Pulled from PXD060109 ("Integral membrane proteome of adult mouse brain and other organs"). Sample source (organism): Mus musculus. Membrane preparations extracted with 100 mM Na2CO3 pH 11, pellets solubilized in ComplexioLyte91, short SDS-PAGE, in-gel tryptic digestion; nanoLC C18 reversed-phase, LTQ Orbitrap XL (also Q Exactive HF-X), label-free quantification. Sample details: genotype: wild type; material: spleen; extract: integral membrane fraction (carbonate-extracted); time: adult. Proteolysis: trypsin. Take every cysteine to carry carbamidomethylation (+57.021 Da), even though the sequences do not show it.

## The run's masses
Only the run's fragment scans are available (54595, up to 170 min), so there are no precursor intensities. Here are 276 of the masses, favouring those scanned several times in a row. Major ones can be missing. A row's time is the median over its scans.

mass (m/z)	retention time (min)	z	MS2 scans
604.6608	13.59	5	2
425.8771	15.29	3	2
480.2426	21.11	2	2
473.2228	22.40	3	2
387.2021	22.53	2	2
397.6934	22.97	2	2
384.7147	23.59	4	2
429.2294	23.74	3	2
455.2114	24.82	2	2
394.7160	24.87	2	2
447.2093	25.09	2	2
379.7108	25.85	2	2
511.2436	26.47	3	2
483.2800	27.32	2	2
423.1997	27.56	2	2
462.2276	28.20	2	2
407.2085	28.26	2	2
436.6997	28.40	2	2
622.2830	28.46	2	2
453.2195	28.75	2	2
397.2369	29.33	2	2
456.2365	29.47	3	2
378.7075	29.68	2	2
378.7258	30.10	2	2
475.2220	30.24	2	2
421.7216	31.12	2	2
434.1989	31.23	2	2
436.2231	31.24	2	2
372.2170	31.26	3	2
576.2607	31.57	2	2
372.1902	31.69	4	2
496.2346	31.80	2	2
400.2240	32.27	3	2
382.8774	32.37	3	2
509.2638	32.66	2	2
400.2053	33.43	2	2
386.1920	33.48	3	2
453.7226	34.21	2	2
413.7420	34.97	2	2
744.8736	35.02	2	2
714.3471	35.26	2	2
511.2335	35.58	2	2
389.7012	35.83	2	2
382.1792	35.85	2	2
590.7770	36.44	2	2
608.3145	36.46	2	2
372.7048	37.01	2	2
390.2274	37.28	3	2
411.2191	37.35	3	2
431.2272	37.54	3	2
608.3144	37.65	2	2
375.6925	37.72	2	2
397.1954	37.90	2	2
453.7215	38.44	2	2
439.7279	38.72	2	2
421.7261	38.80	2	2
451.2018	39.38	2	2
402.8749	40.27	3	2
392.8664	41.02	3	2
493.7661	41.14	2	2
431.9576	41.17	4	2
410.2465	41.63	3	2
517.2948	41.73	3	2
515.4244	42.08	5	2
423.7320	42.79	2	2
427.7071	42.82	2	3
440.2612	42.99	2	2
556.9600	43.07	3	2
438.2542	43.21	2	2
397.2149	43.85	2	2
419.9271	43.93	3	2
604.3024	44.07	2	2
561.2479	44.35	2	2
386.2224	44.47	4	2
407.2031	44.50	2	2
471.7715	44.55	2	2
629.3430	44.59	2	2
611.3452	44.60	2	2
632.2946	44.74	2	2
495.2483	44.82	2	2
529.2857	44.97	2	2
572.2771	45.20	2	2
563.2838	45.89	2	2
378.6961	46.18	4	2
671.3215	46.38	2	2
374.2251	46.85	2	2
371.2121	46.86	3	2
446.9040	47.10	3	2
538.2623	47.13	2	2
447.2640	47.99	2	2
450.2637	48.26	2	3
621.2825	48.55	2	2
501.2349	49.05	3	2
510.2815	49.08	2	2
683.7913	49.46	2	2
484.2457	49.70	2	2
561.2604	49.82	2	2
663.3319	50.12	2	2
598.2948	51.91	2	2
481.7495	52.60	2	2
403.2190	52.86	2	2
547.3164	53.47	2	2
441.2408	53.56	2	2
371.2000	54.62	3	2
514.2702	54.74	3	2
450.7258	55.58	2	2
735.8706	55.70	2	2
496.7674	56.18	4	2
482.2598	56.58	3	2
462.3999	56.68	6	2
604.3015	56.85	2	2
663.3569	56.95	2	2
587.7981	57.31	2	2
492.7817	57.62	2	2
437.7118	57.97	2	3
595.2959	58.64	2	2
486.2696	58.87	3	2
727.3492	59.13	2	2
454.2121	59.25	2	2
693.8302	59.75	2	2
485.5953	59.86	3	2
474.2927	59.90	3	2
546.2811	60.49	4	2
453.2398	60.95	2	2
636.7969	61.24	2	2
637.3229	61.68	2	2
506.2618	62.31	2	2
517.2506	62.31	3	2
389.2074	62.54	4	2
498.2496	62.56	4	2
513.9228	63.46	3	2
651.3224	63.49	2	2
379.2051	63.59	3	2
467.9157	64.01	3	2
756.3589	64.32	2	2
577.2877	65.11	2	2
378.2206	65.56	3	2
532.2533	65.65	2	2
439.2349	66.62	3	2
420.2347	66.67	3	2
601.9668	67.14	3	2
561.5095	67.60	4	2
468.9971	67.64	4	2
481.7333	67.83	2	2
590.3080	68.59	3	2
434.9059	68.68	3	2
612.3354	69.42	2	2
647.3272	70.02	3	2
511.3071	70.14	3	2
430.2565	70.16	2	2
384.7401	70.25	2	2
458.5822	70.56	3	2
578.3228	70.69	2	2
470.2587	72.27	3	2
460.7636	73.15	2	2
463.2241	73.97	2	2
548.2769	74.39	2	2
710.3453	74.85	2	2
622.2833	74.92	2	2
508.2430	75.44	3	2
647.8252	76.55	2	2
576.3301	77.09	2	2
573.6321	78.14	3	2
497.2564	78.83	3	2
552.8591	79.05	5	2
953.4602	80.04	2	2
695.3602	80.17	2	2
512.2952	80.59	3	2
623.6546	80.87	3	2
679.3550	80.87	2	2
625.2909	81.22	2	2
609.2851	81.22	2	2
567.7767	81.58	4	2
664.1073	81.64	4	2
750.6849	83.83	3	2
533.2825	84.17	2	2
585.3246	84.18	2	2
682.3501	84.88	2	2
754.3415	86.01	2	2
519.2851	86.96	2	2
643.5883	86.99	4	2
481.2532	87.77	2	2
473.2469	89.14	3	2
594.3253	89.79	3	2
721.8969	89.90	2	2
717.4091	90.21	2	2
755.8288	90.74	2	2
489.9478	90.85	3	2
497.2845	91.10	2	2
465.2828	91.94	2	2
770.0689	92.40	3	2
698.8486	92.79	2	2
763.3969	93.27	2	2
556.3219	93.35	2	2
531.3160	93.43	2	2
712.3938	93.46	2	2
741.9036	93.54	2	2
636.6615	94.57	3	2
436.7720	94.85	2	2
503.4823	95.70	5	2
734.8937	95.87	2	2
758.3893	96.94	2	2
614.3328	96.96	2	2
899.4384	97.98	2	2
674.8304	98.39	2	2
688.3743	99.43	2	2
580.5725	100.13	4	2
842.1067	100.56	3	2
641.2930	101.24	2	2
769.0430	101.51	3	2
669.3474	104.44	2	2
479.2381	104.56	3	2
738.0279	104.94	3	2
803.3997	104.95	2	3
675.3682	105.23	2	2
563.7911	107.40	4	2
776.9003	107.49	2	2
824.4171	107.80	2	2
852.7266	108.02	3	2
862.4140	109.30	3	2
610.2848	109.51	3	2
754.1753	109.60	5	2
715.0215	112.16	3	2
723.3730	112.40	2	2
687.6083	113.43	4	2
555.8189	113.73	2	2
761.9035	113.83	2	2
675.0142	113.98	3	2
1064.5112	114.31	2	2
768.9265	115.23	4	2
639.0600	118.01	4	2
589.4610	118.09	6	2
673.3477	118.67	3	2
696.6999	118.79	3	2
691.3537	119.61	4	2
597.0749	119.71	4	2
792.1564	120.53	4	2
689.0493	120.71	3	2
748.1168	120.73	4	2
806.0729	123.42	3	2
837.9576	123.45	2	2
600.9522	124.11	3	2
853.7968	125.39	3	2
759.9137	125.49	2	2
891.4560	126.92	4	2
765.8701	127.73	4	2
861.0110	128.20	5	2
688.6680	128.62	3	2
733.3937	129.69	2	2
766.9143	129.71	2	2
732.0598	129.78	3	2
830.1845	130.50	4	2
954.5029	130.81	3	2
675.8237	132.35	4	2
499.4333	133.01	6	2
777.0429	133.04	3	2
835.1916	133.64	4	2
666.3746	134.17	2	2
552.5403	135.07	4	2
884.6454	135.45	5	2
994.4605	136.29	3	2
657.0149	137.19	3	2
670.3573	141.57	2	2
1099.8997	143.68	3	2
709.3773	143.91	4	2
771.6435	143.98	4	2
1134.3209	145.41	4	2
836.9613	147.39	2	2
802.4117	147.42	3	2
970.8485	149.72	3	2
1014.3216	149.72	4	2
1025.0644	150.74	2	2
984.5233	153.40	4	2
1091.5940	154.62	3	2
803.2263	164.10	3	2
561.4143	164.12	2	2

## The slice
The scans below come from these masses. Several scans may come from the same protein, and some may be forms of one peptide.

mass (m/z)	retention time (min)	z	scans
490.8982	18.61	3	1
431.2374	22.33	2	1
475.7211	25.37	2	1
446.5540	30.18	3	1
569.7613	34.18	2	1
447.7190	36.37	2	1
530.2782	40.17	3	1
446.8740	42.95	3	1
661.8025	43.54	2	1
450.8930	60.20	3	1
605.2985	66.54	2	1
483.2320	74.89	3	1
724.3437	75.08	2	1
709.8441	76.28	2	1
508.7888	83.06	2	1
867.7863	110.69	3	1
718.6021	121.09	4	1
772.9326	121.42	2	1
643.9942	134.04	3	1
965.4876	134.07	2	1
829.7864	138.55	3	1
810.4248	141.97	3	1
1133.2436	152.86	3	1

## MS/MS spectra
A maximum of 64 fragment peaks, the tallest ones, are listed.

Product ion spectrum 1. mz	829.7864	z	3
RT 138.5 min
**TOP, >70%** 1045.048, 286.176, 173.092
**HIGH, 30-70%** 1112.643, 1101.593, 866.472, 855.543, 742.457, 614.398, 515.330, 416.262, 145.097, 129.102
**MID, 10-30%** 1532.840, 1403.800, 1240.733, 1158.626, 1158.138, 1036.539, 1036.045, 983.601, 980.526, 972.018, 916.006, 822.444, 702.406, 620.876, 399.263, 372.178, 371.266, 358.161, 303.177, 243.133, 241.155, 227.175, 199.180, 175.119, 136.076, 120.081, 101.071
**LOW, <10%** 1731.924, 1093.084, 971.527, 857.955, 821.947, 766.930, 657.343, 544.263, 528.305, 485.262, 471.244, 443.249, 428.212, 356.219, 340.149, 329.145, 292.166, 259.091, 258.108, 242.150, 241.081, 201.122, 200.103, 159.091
Fragment annotation:
y1 +R 175.119
y2 +Q 303.177
y3 +L 416.262
y4 +V 515.330
y5 +V 614.398
y6 +Q 742.457
y7 +L 855.543
y8 +Q 983.601
y9 +E 1112.643
y10 +K 1240.733
y10 2+ 620.876
y11 +Y 1403.800
y11 2+ 702.406
y12 +E 1532.840
y12 2+ 766.930
y14 +AQ 1731.924
y14 2+ 866.472
y15 2+ +V 916.006
y16 2+ +E 980.526
y17 2+ +E 1045.048
y18 2+ +I 1101.593
y19 2+ +L 1158.138
b2 +TA 173.092
b3 +L 286.176
b4 +I 399.263
b5 +E 528.305
b6 +E 657.343
b18 2+ 1036.539
b19 2+ +L 1093.084
y13-H2O 2+ 821.947
y13-NH3 2+ 822.444
y14-NH3 2+ 857.955
y16-H2O 2+ 971.527
y16-NH3 2+ 972.018
y17-H2O 2+ 1036.045
a2 145.097
a4 371.266
int. LI-CO 199.180
int. AQ 200.103
int. LI 227.175
int. EE-H2O 241.081
int. QL 242.150
int. IE 243.133
int. QE 258.108
int. EE 259.091
int. YK 292.166
int. AQE 329.145
int. EEV-H2O 340.149
int. LIE 356.219
int. EEV 358.161
int. IEE 372.178
int. EVAQ 428.212
int. IEEV 471.244
int. LIEE 485.262
imm Q 101.071
imm Y 136.076
Call: TALIEEVAQEYKEQLQVVLQR, probability 99%
From: Tripartite motif-containing 12C (Trim12c, D3Z3L3)

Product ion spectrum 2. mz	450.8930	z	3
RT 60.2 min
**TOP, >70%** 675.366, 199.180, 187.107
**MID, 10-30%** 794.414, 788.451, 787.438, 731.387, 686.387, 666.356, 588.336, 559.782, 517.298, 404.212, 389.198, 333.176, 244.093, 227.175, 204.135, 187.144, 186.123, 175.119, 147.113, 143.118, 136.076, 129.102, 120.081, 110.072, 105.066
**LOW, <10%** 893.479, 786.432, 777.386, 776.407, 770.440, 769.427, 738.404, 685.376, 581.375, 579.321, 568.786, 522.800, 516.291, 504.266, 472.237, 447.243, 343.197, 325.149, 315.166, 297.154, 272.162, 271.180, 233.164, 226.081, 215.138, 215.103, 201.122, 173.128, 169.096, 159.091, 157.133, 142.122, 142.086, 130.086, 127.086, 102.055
Fragment annotation:
y1 +R 175.119
y4 +EFK 579.321
y5 +S 666.356
y6 +Q 794.414
y7 +V 893.479
y7 2+ 447.243
y8 2+ +N 504.266
y9 2+ +E 568.786
b2 +DV 215.103
y6-H2O 776.407
y6-NH3 777.386
y6-NH3 2+ 389.198
y9-H2O 2+ 559.782
a2 187.107
int. VQS-H2O 297.154
int. VQS 315.166
imm E 102.055
imm F 120.081
Call: DVENVQSEFKR, probability 99%
From: Tripartite motif-containing 12C (Trim12c, D3Z3L3)

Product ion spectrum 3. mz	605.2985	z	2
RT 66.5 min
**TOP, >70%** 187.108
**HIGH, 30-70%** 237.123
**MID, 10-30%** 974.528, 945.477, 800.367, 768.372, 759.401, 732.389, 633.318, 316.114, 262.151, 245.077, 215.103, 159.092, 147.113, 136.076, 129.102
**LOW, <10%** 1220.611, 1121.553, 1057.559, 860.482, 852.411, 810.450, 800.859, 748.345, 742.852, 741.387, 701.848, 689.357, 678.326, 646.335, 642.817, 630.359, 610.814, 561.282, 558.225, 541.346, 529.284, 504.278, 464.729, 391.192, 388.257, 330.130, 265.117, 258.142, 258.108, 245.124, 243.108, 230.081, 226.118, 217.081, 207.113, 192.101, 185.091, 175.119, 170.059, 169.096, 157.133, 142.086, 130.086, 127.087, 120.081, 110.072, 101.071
Fragment annotation:
y1 +K 147.113
y3 +IQ 388.257
y5 +NQ 630.359
y6 +E 759.401
y7 +W 945.477
b2 +TY 265.117
y1-H2O 129.102
y1-NH3 130.086
y2-NH3 258.142
y6-H2O 741.387
y7-NH3 2+ 464.729
a2 237.123
imm Q 101.071
imm Y 136.076
imm W 159.092
Call: TYWENQIQK, probability 99%
From: Tripartite motif-containing 12C (Trim12c, D3Z3L3)
Apparently also in the isolation window: DVDEAYM(+15.99)NKVELESR [z=3] - y1 175.119, b2 215.103, y2 262.151, b3 330.130, y3 391.192, y4 504.278, y5 633.318, y6 732.389, y7 860.482, y8 974.528

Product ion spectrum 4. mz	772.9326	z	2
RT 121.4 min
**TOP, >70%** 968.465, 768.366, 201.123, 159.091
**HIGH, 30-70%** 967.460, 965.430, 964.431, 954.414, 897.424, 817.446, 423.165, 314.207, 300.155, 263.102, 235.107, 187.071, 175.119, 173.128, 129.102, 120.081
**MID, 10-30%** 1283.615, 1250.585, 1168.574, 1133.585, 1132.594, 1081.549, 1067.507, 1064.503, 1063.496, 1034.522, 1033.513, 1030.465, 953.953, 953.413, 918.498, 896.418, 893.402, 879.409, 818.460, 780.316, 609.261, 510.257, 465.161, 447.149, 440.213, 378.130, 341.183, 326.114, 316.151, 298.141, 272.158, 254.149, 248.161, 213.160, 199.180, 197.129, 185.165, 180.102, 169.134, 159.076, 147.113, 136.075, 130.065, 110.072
Fragment annotation:
y1 +K 147.113
y4 +FES 510.257
y7 +PPI 817.446
y8 +T 918.498
y9 +D 1033.513
y10 +V 1132.594
b2 +SI 201.123
b3 +L 314.207
y1-H2O 129.102
a2 173.128
imm F 120.081
Call: SILVVDTPPIFESK, probability 99%
From: GTPase IMAP family member 5 (Gimap5, Q8BWF2) (or a close relative)
Apparently also in the isolation window: DFDSLAQPSFFDR [z=2] - y1 175.119, b2 263.102, b3 378.130, b4 465.161, y6 768.366, y8 967.460

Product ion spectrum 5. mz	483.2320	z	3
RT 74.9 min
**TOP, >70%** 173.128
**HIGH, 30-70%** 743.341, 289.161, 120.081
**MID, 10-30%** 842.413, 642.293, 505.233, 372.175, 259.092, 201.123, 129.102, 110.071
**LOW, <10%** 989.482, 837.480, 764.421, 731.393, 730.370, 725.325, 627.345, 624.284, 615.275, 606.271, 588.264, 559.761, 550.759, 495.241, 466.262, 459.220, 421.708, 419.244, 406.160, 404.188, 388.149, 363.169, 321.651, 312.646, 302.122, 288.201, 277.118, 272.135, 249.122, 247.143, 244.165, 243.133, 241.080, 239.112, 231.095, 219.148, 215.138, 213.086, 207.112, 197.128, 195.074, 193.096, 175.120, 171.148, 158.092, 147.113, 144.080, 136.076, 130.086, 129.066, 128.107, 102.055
Fragment annotation:
y1 +R 175.120
y2 +N 289.161
y3 +D 404.188
y4 +T 505.233
y5 +H 642.293
y5 2+ 321.651
y6 +T 743.341
y6 2+ 372.175
y7 +V 842.413
y7 2+ 421.708
y8 +F 989.482
y8 2+ 495.241
y9 2+ +E 559.761
y10 2+ +E 624.284
b2 +SL 201.123
b5 +EEF 606.271
y1-NH3 158.092
y2-NH3 272.135
y5-H2O 2+ 312.646
y6-H2O 725.325
y6-H2O 2+ 363.169
y9-H2O 2+ 550.759
y10-H2O 2+ 615.275
b5-H2O 588.264
a2 173.128
int. LE-CO 215.138
int. FV-CO 219.148
int. EE-CO 231.095
int. TH 239.112
int. EE-H2O 241.080
int. LE 243.133
int. FV 247.143
int. EF-CO 249.122
int. EE 259.092
int. EF 277.118
int. EEF-H2O 388.149
int. EEF 406.160
imm E 102.055
imm H 110.071
imm F 120.081
Call: SLEEFVTHTDNR, probability 99%
From: GTPase IMAP family member 5 (Gimap5, Q8BWF2) (or a close relative)

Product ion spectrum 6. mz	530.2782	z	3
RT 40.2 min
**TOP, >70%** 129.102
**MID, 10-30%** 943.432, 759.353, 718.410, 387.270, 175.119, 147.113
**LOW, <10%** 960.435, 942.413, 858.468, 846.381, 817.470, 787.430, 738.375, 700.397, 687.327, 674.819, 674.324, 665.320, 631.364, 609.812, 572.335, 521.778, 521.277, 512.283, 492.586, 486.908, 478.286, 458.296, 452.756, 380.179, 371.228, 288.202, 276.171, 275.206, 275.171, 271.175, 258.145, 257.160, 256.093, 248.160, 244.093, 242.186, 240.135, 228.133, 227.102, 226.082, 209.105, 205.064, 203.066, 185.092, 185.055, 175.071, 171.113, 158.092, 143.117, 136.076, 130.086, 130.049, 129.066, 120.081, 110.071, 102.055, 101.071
Fragment annotation:
y1 +K 147.113
y2 +Q 275.171
y6 759.353
y6 2+ 380.179
y7 +S 846.381
y8 +P 943.432
y11 2+ +EFK 674.324
y12 2+ +K 738.375
y12 3+ 492.586
b2 +LK 242.186
b3 +E 371.228
y1-H2O 129.102
y1-NH3 130.086
y2-H2O 257.160
y2-NH3 258.145
y11-H2O 2+ 665.320
imm Q 101.071
imm E 102.055
imm F 120.081
Call: LKEFKPSPEEEQK, probability 99%
From: Tripartite motif-containing 12C (Trim12c, D3Z3L3)

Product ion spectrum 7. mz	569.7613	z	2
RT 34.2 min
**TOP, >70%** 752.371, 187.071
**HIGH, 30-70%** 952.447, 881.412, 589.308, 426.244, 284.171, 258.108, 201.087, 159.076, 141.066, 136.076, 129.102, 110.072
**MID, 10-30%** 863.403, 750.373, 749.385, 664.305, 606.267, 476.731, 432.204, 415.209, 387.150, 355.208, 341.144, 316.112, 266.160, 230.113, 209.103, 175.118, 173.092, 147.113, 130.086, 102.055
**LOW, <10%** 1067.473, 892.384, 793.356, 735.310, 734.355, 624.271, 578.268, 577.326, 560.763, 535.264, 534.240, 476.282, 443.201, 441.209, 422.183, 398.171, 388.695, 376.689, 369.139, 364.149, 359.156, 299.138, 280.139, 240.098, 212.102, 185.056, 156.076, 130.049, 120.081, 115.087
Fragment annotation:
y1 +K 147.113
y2 +H 284.171
y3 +A 355.208
y4 +A 426.244
y5 +Y 589.308
y6 +Y 752.371
y6 2+ 376.689
y7 +E 881.412
y7 2+ 441.209
y8 +A 952.447
y8 2+ 476.731
y9 +D 1067.473
y9 2+ 534.240
b2 +AD 187.071
b3 +A 258.108
b4 +E 387.150
y1-H2O 129.102
y1-NH3 130.086
y2-H2O 266.160
y7-H2O 863.403
y7-H2O 2+ 432.204
b3-H2O 240.098
b4-H2O 369.139
a2 159.076
a3 230.113
a4 359.156
int. AE-CO 173.092
int. AE 201.087
int. AH 209.103
int. AAH 280.139
int. DAE 316.112
int. AEY 364.149
int. YYA 398.171
int. YAAH 443.201
imm E 102.055
imm H 110.072
imm Y 136.076
Call: ADAEYYAAHK, probability 99%
From: Erlin-1 (Erlin1, Q91X78)

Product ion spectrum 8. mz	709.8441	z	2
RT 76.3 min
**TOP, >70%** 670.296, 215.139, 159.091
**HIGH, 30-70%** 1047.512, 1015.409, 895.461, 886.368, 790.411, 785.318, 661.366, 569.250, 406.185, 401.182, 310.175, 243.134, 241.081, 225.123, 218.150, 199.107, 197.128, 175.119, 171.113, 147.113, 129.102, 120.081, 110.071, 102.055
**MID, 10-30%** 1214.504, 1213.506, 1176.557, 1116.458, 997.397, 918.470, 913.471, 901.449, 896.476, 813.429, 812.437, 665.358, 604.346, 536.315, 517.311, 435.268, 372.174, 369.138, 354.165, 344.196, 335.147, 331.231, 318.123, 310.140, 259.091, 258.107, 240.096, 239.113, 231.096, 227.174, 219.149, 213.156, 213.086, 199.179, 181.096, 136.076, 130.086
Fragment annotation:
y1 +K 147.113
y2 +A 218.150
y3 +I 331.231
y4 +W 517.311
y5 +S 604.346
y6 +G 661.366
y7 +E 790.411
y8 +Q 918.470
y9 +E 1047.512
y10 +E 1176.557
b2 +EL 243.134
b3 +E 372.174
y1-H2O 129.102
y1-NH3 130.086
y8-NH3 901.449
b2-H2O 225.123
b3-H2O 354.165
a1 102.055
a2 215.139
imm W 159.091
Call: ELEEQEGSWIAK, probability 99%
From: GTPase IMAP family member 5 (Gimap5, Q8BWF2)

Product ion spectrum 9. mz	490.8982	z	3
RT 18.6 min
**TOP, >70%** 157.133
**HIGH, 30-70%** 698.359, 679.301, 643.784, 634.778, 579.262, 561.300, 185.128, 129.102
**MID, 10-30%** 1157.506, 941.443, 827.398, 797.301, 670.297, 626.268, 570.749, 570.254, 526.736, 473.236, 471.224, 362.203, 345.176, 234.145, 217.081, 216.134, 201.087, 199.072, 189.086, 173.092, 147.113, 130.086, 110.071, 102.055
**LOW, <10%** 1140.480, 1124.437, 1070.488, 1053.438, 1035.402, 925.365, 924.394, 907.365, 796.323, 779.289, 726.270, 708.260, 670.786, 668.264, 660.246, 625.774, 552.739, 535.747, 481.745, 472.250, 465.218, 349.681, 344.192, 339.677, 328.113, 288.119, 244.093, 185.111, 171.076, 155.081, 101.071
Fragment annotation:
y1 +K 147.113
y2 +S 234.145
y3 +Q 362.203
y5 +AQ 561.300
y6 +H 698.359
y6 2+ 349.681
y7 +E 827.398
y8 +N 941.443
y8 2+ 471.224
y9 +E 1070.488
y9 2+ 535.747
y10 +S 1157.506
y10 2+ 579.262
y11 2+ +E 643.784
y12 2+ +A 679.301
b2 +LA 185.128
y1-H2O 129.102
y1-NH3 130.086
y2-H2O 216.134
y3-H2O 344.192
y3-NH3 345.176
y3-NH3 2+ 173.092
y4-H2O 472.250
y4-NH3 473.236
y9-H2O 2+ 526.736
y10-NH3 1140.480
y10-H2O 2+ 570.254
y10-NH3 2+ 570.749
y11-H2O 2+ 634.778
y12-H2O 2+ 670.297
y12-NH3 2+ 670.786
a2 157.133
int. ES-CO 189.086
int. ES-H2O 199.072
int. AE 201.087
int. ES 217.081
int. EN 244.093
int. AES 288.119
int. HAQQ 465.218
imm Q 101.071
imm E 102.055
imm H 110.071
Call: LAESENEHAQQSK, probability 99%
From: Tripartite motif-containing 12C (Trim12c, D3Z3L3)

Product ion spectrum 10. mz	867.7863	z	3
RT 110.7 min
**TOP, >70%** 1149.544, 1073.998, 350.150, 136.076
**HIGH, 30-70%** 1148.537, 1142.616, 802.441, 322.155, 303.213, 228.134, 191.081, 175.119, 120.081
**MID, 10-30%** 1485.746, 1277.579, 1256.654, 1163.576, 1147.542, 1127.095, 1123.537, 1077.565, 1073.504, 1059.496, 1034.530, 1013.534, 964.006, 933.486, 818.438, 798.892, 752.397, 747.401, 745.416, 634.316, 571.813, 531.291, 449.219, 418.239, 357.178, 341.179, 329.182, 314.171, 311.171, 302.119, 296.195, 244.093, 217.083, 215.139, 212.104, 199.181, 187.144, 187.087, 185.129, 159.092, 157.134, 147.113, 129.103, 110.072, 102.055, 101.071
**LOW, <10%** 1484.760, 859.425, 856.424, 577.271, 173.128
Fragment annotation:
y1 +R 175.119
y2 +K 303.213
y3 +D 418.239
y5 +TD 634.316
y6 +I 747.401
y7 +A 818.438
y10 +PNI 1142.616
y10 2+ 571.813
y11 +N 1256.654
y13 +NN 1484.760
b2 +YW 350.150
b3 +V 449.219
b4 +Q 577.271
a2 322.155
int. QVT-H2O 311.171
int. QVT 329.182
imm Q 101.071
imm Y 136.076
imm W 159.092
Call: YWVQVTLVQNNNPNIAITDDKR, probability 99%
From: Tripartite motif-containing 12C (Trim12c, D3Z3L3)
Apparently also in the isolation window: AIEIDNKCDFAYETMGTIEVQR [z=3] - b2 185.129, b3 314.171, y4 531.291, y6 745.416, y7 802.441, y8 933.486, y9 1034.530, y10 1163.576, b11 1277.579

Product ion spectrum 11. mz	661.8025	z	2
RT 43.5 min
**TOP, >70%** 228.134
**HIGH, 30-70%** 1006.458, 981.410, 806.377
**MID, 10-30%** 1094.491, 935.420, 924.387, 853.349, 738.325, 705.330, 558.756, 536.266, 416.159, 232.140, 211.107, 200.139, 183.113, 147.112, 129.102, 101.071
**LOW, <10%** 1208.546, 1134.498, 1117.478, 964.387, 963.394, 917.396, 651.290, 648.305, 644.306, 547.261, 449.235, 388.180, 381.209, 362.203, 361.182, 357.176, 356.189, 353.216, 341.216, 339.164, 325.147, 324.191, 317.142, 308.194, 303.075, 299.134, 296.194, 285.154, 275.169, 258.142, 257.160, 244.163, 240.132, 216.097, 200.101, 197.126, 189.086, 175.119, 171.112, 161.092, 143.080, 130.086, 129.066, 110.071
Fragment annotation:
y1 +R 175.119
y2 +G 232.140
y3 +E 361.182
y4 +W 547.261
y5 +T 648.305
y6 +G 705.330
y7 +T 806.377
y8 +E 935.420
y9 +A 1006.458
b2 +TS 189.086
b3 +Q 317.142
b4 +A 388.180
y10-NH3 1117.478
y10-H2O 2+ 558.756
b3-H2O 299.134
a2 161.092
imm Q 101.071
Call: TSQAETGTWEGR, probability 99%
From: GTPase IMAP family member 5 (Gimap5, Q8BWF2) (or a close relative)

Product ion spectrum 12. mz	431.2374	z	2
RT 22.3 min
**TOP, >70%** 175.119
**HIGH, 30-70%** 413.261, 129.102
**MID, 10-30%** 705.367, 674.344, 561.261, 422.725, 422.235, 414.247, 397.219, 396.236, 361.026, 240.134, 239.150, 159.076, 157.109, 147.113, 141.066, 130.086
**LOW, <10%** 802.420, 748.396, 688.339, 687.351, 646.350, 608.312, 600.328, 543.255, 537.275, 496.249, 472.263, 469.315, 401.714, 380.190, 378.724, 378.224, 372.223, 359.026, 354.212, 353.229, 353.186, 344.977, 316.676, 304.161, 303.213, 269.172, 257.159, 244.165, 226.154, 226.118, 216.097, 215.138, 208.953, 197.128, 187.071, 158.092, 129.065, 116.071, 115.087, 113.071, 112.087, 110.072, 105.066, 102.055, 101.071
Fragment annotation:
y1 +R 175.119
y4 +FQS 537.275
y5 +A 608.312
y6 +P 705.367
y6 2+ 353.186
b4 472.263
b5 +Q 600.328
b6 +S 687.351
y1-H2O 157.109
y1-NH3 158.092
y6-NH3 688.339
precursor-H2O 2+ 422.235
precursor-NH3 2+ 422.725
imm Q 101.071
imm R-NH3 112.087
Call: RPAFQSR, probability 99%
From: GTPase IMAP family member 5 (Gimap5, Q8BWF2)

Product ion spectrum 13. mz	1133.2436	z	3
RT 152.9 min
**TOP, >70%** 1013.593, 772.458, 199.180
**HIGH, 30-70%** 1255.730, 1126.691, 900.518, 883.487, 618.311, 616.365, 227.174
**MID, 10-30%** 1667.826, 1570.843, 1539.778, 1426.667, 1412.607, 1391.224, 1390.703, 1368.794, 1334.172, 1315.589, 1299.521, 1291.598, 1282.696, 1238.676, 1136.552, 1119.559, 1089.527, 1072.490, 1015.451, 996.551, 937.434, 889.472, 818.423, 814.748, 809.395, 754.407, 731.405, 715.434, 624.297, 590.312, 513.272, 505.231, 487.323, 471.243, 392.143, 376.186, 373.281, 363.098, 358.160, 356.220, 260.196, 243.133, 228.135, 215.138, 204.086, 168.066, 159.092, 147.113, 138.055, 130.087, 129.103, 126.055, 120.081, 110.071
Fragment annotation:
y1 +K 147.113
y2 +I 260.196
y3 +I 373.281
y4 +N 487.323
y5 +E 616.365
y6 +V 715.434
y7 +G 772.458
y8 +Q 900.518
y9 +L 1013.593
y10 +I 1126.691
y11 +E 1255.730
y12 +I 1368.794
y14 +SD 1570.843
y23 2+ 1334.172
y24 2+ +I 1390.703
b2 +LL 227.174
b3 +E 356.220
b4 +D 471.243
b5 +F 618.311
b6 +I 731.405
b7 +S 818.423
b12 1426.667
b13 +L 1539.778
b14 +Q 1667.826
b17 2+ +CSD 1015.451
y1-H2O 129.103
y1-NH3 130.087
y8-NH3 883.487
y11-NH3 1238.676
a2 199.180
int. LE-CO 215.138
int. NI 228.135
int. LE 243.133
int. LED 358.160
int. CSD 363.098
int. DFI 376.186
int. EDF 392.143
int. LEDF 505.231
imm H 110.071
imm F 120.081
Call: LLEDFISDVEHQLQCSDIEILQGVENIIK, probability 99%
From: Tripartite motif-containing 12C (Trim12c, D3Z3L3)

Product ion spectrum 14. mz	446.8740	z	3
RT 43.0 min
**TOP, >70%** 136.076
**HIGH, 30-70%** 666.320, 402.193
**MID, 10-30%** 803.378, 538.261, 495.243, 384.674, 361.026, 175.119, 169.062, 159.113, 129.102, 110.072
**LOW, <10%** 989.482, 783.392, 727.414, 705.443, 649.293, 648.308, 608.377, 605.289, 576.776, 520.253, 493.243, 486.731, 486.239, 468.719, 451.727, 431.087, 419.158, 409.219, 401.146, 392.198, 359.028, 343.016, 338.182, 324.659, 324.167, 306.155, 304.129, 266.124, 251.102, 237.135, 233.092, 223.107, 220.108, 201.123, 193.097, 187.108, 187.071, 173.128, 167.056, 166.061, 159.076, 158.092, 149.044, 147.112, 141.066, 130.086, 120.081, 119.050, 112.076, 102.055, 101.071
Fragment annotation:
y1 +R 175.119
y2 +Y 338.182
y3 +A 409.219
y4 +E 538.261
y5 +Q 666.320
y6 +H 803.378
y6 2+ 402.193
y7 2+ +V 451.727
y8 +S 989.482
y8 2+ 495.243
y9 2+ +Y 576.776
y10 2+ +G 605.289
b2 +EG 187.071
y1-NH3 158.092
y4-H2O 520.253
y5-H2O 648.308
y5-NH3 649.293
y5-H2O 2+ 324.659
y8-H2O 2+ 486.239
y8-NH3 2+ 486.731
b2-H2O 169.062
b4-H2O 419.158
a1 102.055
a2 159.076
int. SV-CO 159.113
int. SV 187.108
int. YS-CO 223.107
int. YS-H2O 233.092
int. VH 237.135
int. YS 251.102
int. HQ 266.124
int. SVH-H2O 306.155
int. SVH 324.167
imm Q 101.071
imm H 110.072
imm Y 136.076
Call: EGYSVHQEAYR, probability 99%
From: GTPase IMAP family member 5 (Gimap5, Q8BWF2) (or a close relative)

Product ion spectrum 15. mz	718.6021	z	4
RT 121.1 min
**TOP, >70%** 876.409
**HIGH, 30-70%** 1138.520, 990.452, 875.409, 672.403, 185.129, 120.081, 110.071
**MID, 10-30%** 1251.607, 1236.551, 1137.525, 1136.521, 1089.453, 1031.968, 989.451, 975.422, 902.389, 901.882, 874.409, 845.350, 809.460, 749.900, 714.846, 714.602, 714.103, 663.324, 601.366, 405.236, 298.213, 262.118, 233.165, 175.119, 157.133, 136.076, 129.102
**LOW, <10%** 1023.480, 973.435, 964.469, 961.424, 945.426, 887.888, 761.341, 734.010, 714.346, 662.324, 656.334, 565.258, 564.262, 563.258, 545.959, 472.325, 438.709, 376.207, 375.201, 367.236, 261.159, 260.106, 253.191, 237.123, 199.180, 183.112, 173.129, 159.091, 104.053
Fragment annotation:
y1 +R 175.119
y4 +ALL 472.325
y5 +E 601.366
y6 +A 672.403
y7 +H 809.460
y7 2+ 405.236
y13 2+ 749.900
y14 3+ +H 545.959
b5 656.334
b7 +CE 945.426
b9 +GS 1089.453
b10 +F 1236.551
b14 2+ 845.350
b15 2+ +L 901.882
b16 2+ +F 975.422
b17 2+ +L 1031.968
b18 3+ +H 734.010
precursor-H2O 4+ 714.103
precursor-NH3 4+ 714.346
int. ALL 298.213
imm H 110.071
imm F 120.081
precursor-NH3 4+ M+1 714.602
precursor-NH3 4+ M+2 714.846
b15 2+ M+1 902.389
Call: RLEQECEGSFHSNDLFLHAEALLR, probability 99%
From: GTPase IMAP family member 5 (Gimap5, Q8BWF2)

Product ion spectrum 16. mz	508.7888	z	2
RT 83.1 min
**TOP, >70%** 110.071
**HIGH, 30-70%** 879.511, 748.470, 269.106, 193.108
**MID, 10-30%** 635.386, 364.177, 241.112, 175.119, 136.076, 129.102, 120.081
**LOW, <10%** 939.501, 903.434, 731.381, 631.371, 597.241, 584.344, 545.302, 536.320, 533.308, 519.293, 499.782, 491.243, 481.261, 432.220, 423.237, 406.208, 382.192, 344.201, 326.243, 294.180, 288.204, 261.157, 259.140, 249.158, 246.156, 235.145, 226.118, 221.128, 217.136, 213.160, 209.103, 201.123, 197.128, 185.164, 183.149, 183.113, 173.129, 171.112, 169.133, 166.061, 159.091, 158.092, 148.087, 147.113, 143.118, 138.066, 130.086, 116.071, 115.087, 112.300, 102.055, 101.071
Fragment annotation:
y1 +R 175.119
y3 +FT 423.237
y4 +L 536.320
y5 +V 635.386
y6 +I 748.470
y7 +M 879.511
b2 +HM 269.106
b3 +I 382.192
b4 +V 481.261
y1-NH3 158.092
y2-NH3 259.140
y3-NH3 406.208
y4-NH3 519.293
b3-H2O 364.177
a2 241.112
precursor-H2O 2+ 499.782
int. IV-CO 185.164
int. IV 213.160
int. LF 261.157
int. IVL 326.243
int. MIV 344.201
imm H 110.071
imm F 120.081
Call: HMIVLFTR, probability 99%
From: GTPase IMAP family member 5 (Gimap5, Q8BWF2) (or a close relative)

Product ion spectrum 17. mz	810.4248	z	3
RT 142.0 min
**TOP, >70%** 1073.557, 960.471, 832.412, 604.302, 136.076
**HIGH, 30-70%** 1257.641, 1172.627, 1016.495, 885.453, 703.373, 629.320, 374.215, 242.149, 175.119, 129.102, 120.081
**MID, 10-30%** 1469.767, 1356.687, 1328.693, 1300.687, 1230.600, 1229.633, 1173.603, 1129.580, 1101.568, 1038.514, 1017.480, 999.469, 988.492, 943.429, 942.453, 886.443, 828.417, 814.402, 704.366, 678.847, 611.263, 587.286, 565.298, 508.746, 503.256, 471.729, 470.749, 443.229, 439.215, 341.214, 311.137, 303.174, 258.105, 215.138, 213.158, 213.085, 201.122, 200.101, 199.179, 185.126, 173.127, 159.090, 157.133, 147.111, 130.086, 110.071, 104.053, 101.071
Fragment annotation:
y1 +R 175.119
y2 +Q 303.174
y3 +A 374.215
y4 +E 503.256
y5 +T 604.302
y6 +V 703.373
y7 +E 832.412
y8 +Q 960.471
y9 +L 1073.557
y10 +V 1172.627
y11 +Q 1300.687
b5 587.286
b8 +LQG 885.453
b8 2+ 443.229
b9 +M 1016.495
b9 2+ 508.746
b10 +L 1129.580
b10 2+ 565.298
b11 +Q 1257.641
b11 2+ 629.320
b12 +V 1356.687
b12 2+ 678.847
b13 +L 1469.767
y7-H2O 814.402
y8-H2O 942.453
y8-H2O 2+ 471.729
b9-NH3 999.469
a11 1229.633
int. VT-CO 173.127
int. AQ 200.101
int. VT 201.122
int. PD 213.085
int. VL 213.158
int. LQ 242.149
int. LQV 341.214
imm Q 101.071
imm M 104.053
imm F 120.081
Call: FRAPDLQGMLQVLQEVTEAQR, probability 99%
From: Tripartite motif-containing 12C (Trim12c, D3Z3L3)

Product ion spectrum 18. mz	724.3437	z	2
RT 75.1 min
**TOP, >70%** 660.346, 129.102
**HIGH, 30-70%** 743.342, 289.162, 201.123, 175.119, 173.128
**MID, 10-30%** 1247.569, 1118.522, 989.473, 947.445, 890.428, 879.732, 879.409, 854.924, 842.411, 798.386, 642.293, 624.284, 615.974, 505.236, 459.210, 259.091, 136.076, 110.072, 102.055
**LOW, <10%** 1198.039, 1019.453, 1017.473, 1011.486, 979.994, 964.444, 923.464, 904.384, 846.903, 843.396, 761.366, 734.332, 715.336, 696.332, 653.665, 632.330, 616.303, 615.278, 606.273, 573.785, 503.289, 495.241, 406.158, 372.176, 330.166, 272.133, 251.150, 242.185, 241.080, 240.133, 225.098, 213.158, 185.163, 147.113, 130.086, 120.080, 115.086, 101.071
The same neutral mass as scan 5, in a different charge state and at about the same time. Shared peaks include scan 5's y4, y5, y6, y6 2+, y7, y8, y8 2+ and y10 2+.
Fragment annotation:
y1 +R 175.119
y2 +N 289.162
y4 +TD 505.236
y5 +H 642.293
y6 +T 743.342
y6 2+ 372.176
y7 +V 842.411
y8 +F 989.473
y8 2+ 495.241
y9 +E 1118.522
y10 +E 1247.569
y10 2+ 624.284
b2 +SL 201.123
b3 +E 330.166
b4 +E 459.210
b5 +F 606.273
y2-NH3 272.133
y10-H2O 2+ 615.278
a2 173.128
precursor-H2O 2+ 715.336
int. EE-H2O 241.080
int. EE 259.091
int. EEF 406.158
imm E 102.055
imm H 110.072
imm F 120.080
Call: SLEEFVTHTDNR, probability 99%
From: GTPase IMAP family member 5 (Gimap5, Q8BWF2) (or a close relative)

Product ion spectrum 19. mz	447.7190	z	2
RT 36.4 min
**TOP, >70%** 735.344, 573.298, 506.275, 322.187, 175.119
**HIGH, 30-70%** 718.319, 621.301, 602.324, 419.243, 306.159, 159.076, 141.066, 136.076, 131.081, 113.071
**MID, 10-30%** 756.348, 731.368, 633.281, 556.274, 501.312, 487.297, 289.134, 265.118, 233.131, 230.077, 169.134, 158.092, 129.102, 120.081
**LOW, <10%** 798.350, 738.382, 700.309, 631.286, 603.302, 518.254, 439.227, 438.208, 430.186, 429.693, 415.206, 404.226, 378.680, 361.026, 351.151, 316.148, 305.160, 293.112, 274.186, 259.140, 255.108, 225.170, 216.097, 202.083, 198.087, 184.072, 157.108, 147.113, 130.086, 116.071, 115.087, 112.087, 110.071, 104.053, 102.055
Fragment annotation:
y1 +R 175.119
y4 +LQA 487.297
y5 +D 602.324
y6 +E 731.368
b2 +YE 293.112
y1-H2O 157.108
y1-NH3 158.092
a2 265.118
imm E 102.055
imm R-NH3 112.087
imm Y 136.076
Call: YEDLQAR, probability 98%
From: Tripartite motif-containing 12C (Trim12c, D3Z3L3)

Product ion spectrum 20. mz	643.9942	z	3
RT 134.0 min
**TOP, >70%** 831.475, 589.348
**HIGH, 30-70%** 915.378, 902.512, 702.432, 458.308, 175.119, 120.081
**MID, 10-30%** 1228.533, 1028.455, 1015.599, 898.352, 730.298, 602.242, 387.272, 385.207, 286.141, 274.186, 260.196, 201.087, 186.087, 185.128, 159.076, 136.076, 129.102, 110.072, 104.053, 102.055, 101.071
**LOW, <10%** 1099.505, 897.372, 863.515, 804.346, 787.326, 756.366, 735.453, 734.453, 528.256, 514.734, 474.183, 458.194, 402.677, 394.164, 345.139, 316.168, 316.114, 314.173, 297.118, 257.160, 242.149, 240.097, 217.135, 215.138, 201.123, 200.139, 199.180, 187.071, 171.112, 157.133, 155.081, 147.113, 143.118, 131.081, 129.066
Fragment annotation:
y1 +R 175.119
y2 +V 274.186
y3 +L 387.272
y4 +A 458.308
y5 +M 589.348
y6 +L 702.432
y7 +E 831.475
y8 +A 902.512
y9 +L 1015.599
b2 +AS 159.076
b4 +GE 345.139
b5 +E 474.183
b6 +Q 602.242
b7 +Q 730.298
b8 +G 787.326
b9 +Q 915.378
b10 +L 1028.455
b11 +A 1099.505
b12 +E 1228.533
y2-NH3 257.160
b9-H2O 897.372
b9-NH3 898.352
a2 131.081
int. LA-CO 157.133
int. LA 185.128
int. QG 186.087
int. GE 187.071
int. AE 201.087
int. QL 242.149
int. LAE 314.173
int. GEE 316.114
int. LMA 316.168
imm Q 101.071
imm E 102.055
imm M 104.053
Call: ASGEEQQGQLAELMALVR, probability 99%
From: GTPase IMAP family member 5 (Gimap5, Q8BWF2) (or a close relative)

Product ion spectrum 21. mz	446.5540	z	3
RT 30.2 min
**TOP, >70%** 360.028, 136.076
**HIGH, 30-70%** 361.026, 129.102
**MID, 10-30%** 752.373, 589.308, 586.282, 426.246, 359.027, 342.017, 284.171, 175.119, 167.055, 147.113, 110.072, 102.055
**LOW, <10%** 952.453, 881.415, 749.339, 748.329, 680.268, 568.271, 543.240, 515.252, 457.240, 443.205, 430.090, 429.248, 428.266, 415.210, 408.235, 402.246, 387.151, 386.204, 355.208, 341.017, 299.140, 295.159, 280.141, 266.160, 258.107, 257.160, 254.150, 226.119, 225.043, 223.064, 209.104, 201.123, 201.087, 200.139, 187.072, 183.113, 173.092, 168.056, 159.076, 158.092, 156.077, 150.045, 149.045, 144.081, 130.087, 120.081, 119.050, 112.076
Relative to scan 7, this peptide measures about 199.13 Da heavier. Recurring here: that scan's y1, y2, y3, y4, y5, y6, y7 and y8. Shifted by that mass: scan 7's b2 to 386.204 (b4 here), b3 to 457.240 (b5 here), b4 to 586.282 (b6 here).
Fragment annotation:
y1 +K 147.113
y2 +H 284.171
y3 +A 355.208
y4 +A 426.246
y5 +Y 589.308
y5 2+ 295.159
y6 +Y 752.373
y7 +E 881.415
y8 +A 952.453
b2 +AK 200.139
b4 +AD 386.204
b5 +A 457.240
b6 +E 586.282
b7 +Y 749.339
y1-H2O 129.102
y1-NH3 130.087
y2-H2O 266.160
y4-H2O 408.235
b2-NH3 183.113
b3-NH3 254.150
b6-H2O 568.271
a5 429.248
int. ADA 258.107
int. AAH 280.141
int. ADAE 387.151
int. YAAH 443.205
imm E 102.055
imm H 110.072
imm Y 136.076
Call: AKADAEYYAAHK, probability 99%
From: Erlin-1 (Erlin1, Q91X78)

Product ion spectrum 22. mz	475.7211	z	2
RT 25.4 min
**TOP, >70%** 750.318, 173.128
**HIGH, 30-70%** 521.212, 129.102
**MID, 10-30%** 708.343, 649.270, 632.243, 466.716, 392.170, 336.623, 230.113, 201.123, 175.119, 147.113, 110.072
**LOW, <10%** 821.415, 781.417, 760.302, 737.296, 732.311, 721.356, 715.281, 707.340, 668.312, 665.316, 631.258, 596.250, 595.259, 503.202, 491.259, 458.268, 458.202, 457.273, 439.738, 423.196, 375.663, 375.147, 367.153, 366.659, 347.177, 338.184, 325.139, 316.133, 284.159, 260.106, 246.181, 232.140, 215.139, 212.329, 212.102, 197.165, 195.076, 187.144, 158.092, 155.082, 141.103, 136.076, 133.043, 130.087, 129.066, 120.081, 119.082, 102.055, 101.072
Fragment annotation:
y1 +R 175.119
y2 +G 232.140
y3 +C 392.170
y4 +E 521.212
y5 +Q 649.270
y5 2+ 325.139
y6 +T 750.318
y6 2+ 375.663
b2 +SL 201.123
y1-NH3 158.092
y3-NH3 375.147
y4-H2O 503.202
y5-H2O 631.258
y5-NH3 632.243
y5-H2O 2+ 316.133
y6-H2O 732.311
y6-H2O 2+ 366.659
y6-NH3 2+ 367.153
y7-H2O 2+ 423.196
b3-H2O 284.159
a2 173.128
precursor-H2O 2+ 466.716
int. LT-CO 187.144
int. TQ-H2O 212.102
int. LT 215.139
int. TQ 230.113
imm Q 101.072
imm E 102.055
imm C(cam) 133.043
Call: SLTQECGR, probability 99%
From: GTPase IMAP family member 5 (Gimap5, Q8BWF2)

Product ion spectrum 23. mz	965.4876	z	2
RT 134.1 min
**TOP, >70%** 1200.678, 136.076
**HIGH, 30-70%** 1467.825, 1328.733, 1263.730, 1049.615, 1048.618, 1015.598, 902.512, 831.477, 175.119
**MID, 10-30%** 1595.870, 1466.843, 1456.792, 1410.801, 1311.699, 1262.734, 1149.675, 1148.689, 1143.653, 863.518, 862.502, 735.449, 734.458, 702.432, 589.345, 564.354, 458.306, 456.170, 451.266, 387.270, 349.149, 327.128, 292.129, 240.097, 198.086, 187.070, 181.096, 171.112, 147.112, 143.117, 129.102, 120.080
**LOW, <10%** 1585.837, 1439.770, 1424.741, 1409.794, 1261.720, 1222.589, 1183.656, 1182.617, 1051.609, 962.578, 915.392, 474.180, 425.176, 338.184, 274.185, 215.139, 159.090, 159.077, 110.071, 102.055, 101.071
The same neutral mass as scan 20, at another charge and at about the same time. Shared peaks include that scan's y2, y3, y4, y5, y6, y7, y8 and y9.
Fragment annotation:
y1 +R 175.119
y2 +V 274.185
y3 +L 387.270
y4 +A 458.306
y5 +M 589.345
y6 +L 702.432
y7 +E 831.477
y8 +A 902.512
y9 +L 1015.598
y10 +Q 1143.653
y11 +G 1200.678
y12 +Q 1328.733
y13 +Q 1456.792
y14 +E 1585.837
b2 +AS 159.077
b5 +GEE 474.180
y11-NH3 1183.656
y12-NH3 1311.699
y13-NH3 1439.770
b3-H2O 198.086
b4-H2O 327.128
b5-H2O 456.170
int. GE 187.070
imm Q 101.071
imm E 102.055
Call: ASGEEQQGQLAELMALVR, probability 99%
From: GTPase IMAP family member 5 (Gimap5, Q8BWF2) (or a close relative)
Apparently also in the isolation window: GLYQGFNVSVQGIIIYR [z=2] - b2 171.112, y2 338.184, y3 451.266, y4 564.354, y6 734.458, y9 1048.618, y11 1261.720

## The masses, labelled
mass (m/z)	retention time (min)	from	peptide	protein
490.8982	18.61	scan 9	LAESENEHAQQSK	Trim12c
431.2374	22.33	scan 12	RPAFQSR	Gimap5
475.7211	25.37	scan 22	SLTQECGR	Gimap5
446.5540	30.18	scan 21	AKADAEYYAAHK	Erlin1
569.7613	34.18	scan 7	ADAEYYAAHK	Erlin1
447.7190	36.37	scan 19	YEDLQAR	Trim12c
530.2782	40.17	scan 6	LKEFKPSPEEEQK	Trim12c
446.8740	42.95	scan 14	EGYSVHQEAYR	Gimap5 (or a close relative)
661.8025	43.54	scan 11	TSQAETGTWEGR	Gimap5 (or a close relative)
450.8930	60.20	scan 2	DVENVQSEFKR	Trim12c
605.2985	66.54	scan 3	TYWENQIQK	Trim12c
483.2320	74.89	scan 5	SLEEFVTHTDNR	Gimap5 (or a close relative)
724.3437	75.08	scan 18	SLEEFVTHTDNR	Gimap5 (or a close relative)
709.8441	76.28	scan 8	ELEEQEGSWIAK	Gimap5
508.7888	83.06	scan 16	HMIVLFTR	Gimap5 (or a close relative)
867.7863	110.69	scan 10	YWVQVTLVQNNNPNIAITDDKR	Trim12c
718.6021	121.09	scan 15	RLEQECEGSFHSNDLFLHAEALLR	Gimap5
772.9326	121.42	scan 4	SILVVDTPPIFESK	Gimap5 (or a close relative)
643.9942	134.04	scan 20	ASGEEQQGQLAELMALVR	Gimap5 (or a close relative)
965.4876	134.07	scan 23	ASGEEQQGQLAELMALVR	Gimap5 (or a close relative)
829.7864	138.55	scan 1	TALIEEVAQEYKEQLQVVLQR	Trim12c
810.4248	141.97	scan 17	FRAPDLQGMLQVLQEVTEAQR	Trim12c
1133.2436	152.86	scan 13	LLEDFISDVEHQLQCSDIEILQGVENIIK	Trim12c

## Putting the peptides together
- Scans 1, 2, 3, 6, 9, 10, 13, 17 and 19: 9 peptides of Tripartite motif-containing 12C (Trim12c, D3Z3L3). These scans cover residues 80-92, 129-149, 169-188, 215-256, 276-318 and 322-328 of its 497 residues.
- Scans 4, 5, 8, 11, 12, 14, 15, 16, 18, 20, 22 and 23: 10 peptides of GTPase IMAP family member 5 (Gimap5, Q8BWF2). These scans cover residues 49-55, 64-89, 144-151, 159-170, 174-181, 190-242 and 258-269 of its 308 residues. 6 of the peptides could also come from a close relative.
- Scans 7 and 21: 2 peptides of Erlin-1 (Erlin1, Q91X78). These scans cover residues 258-269 of its 348 residues.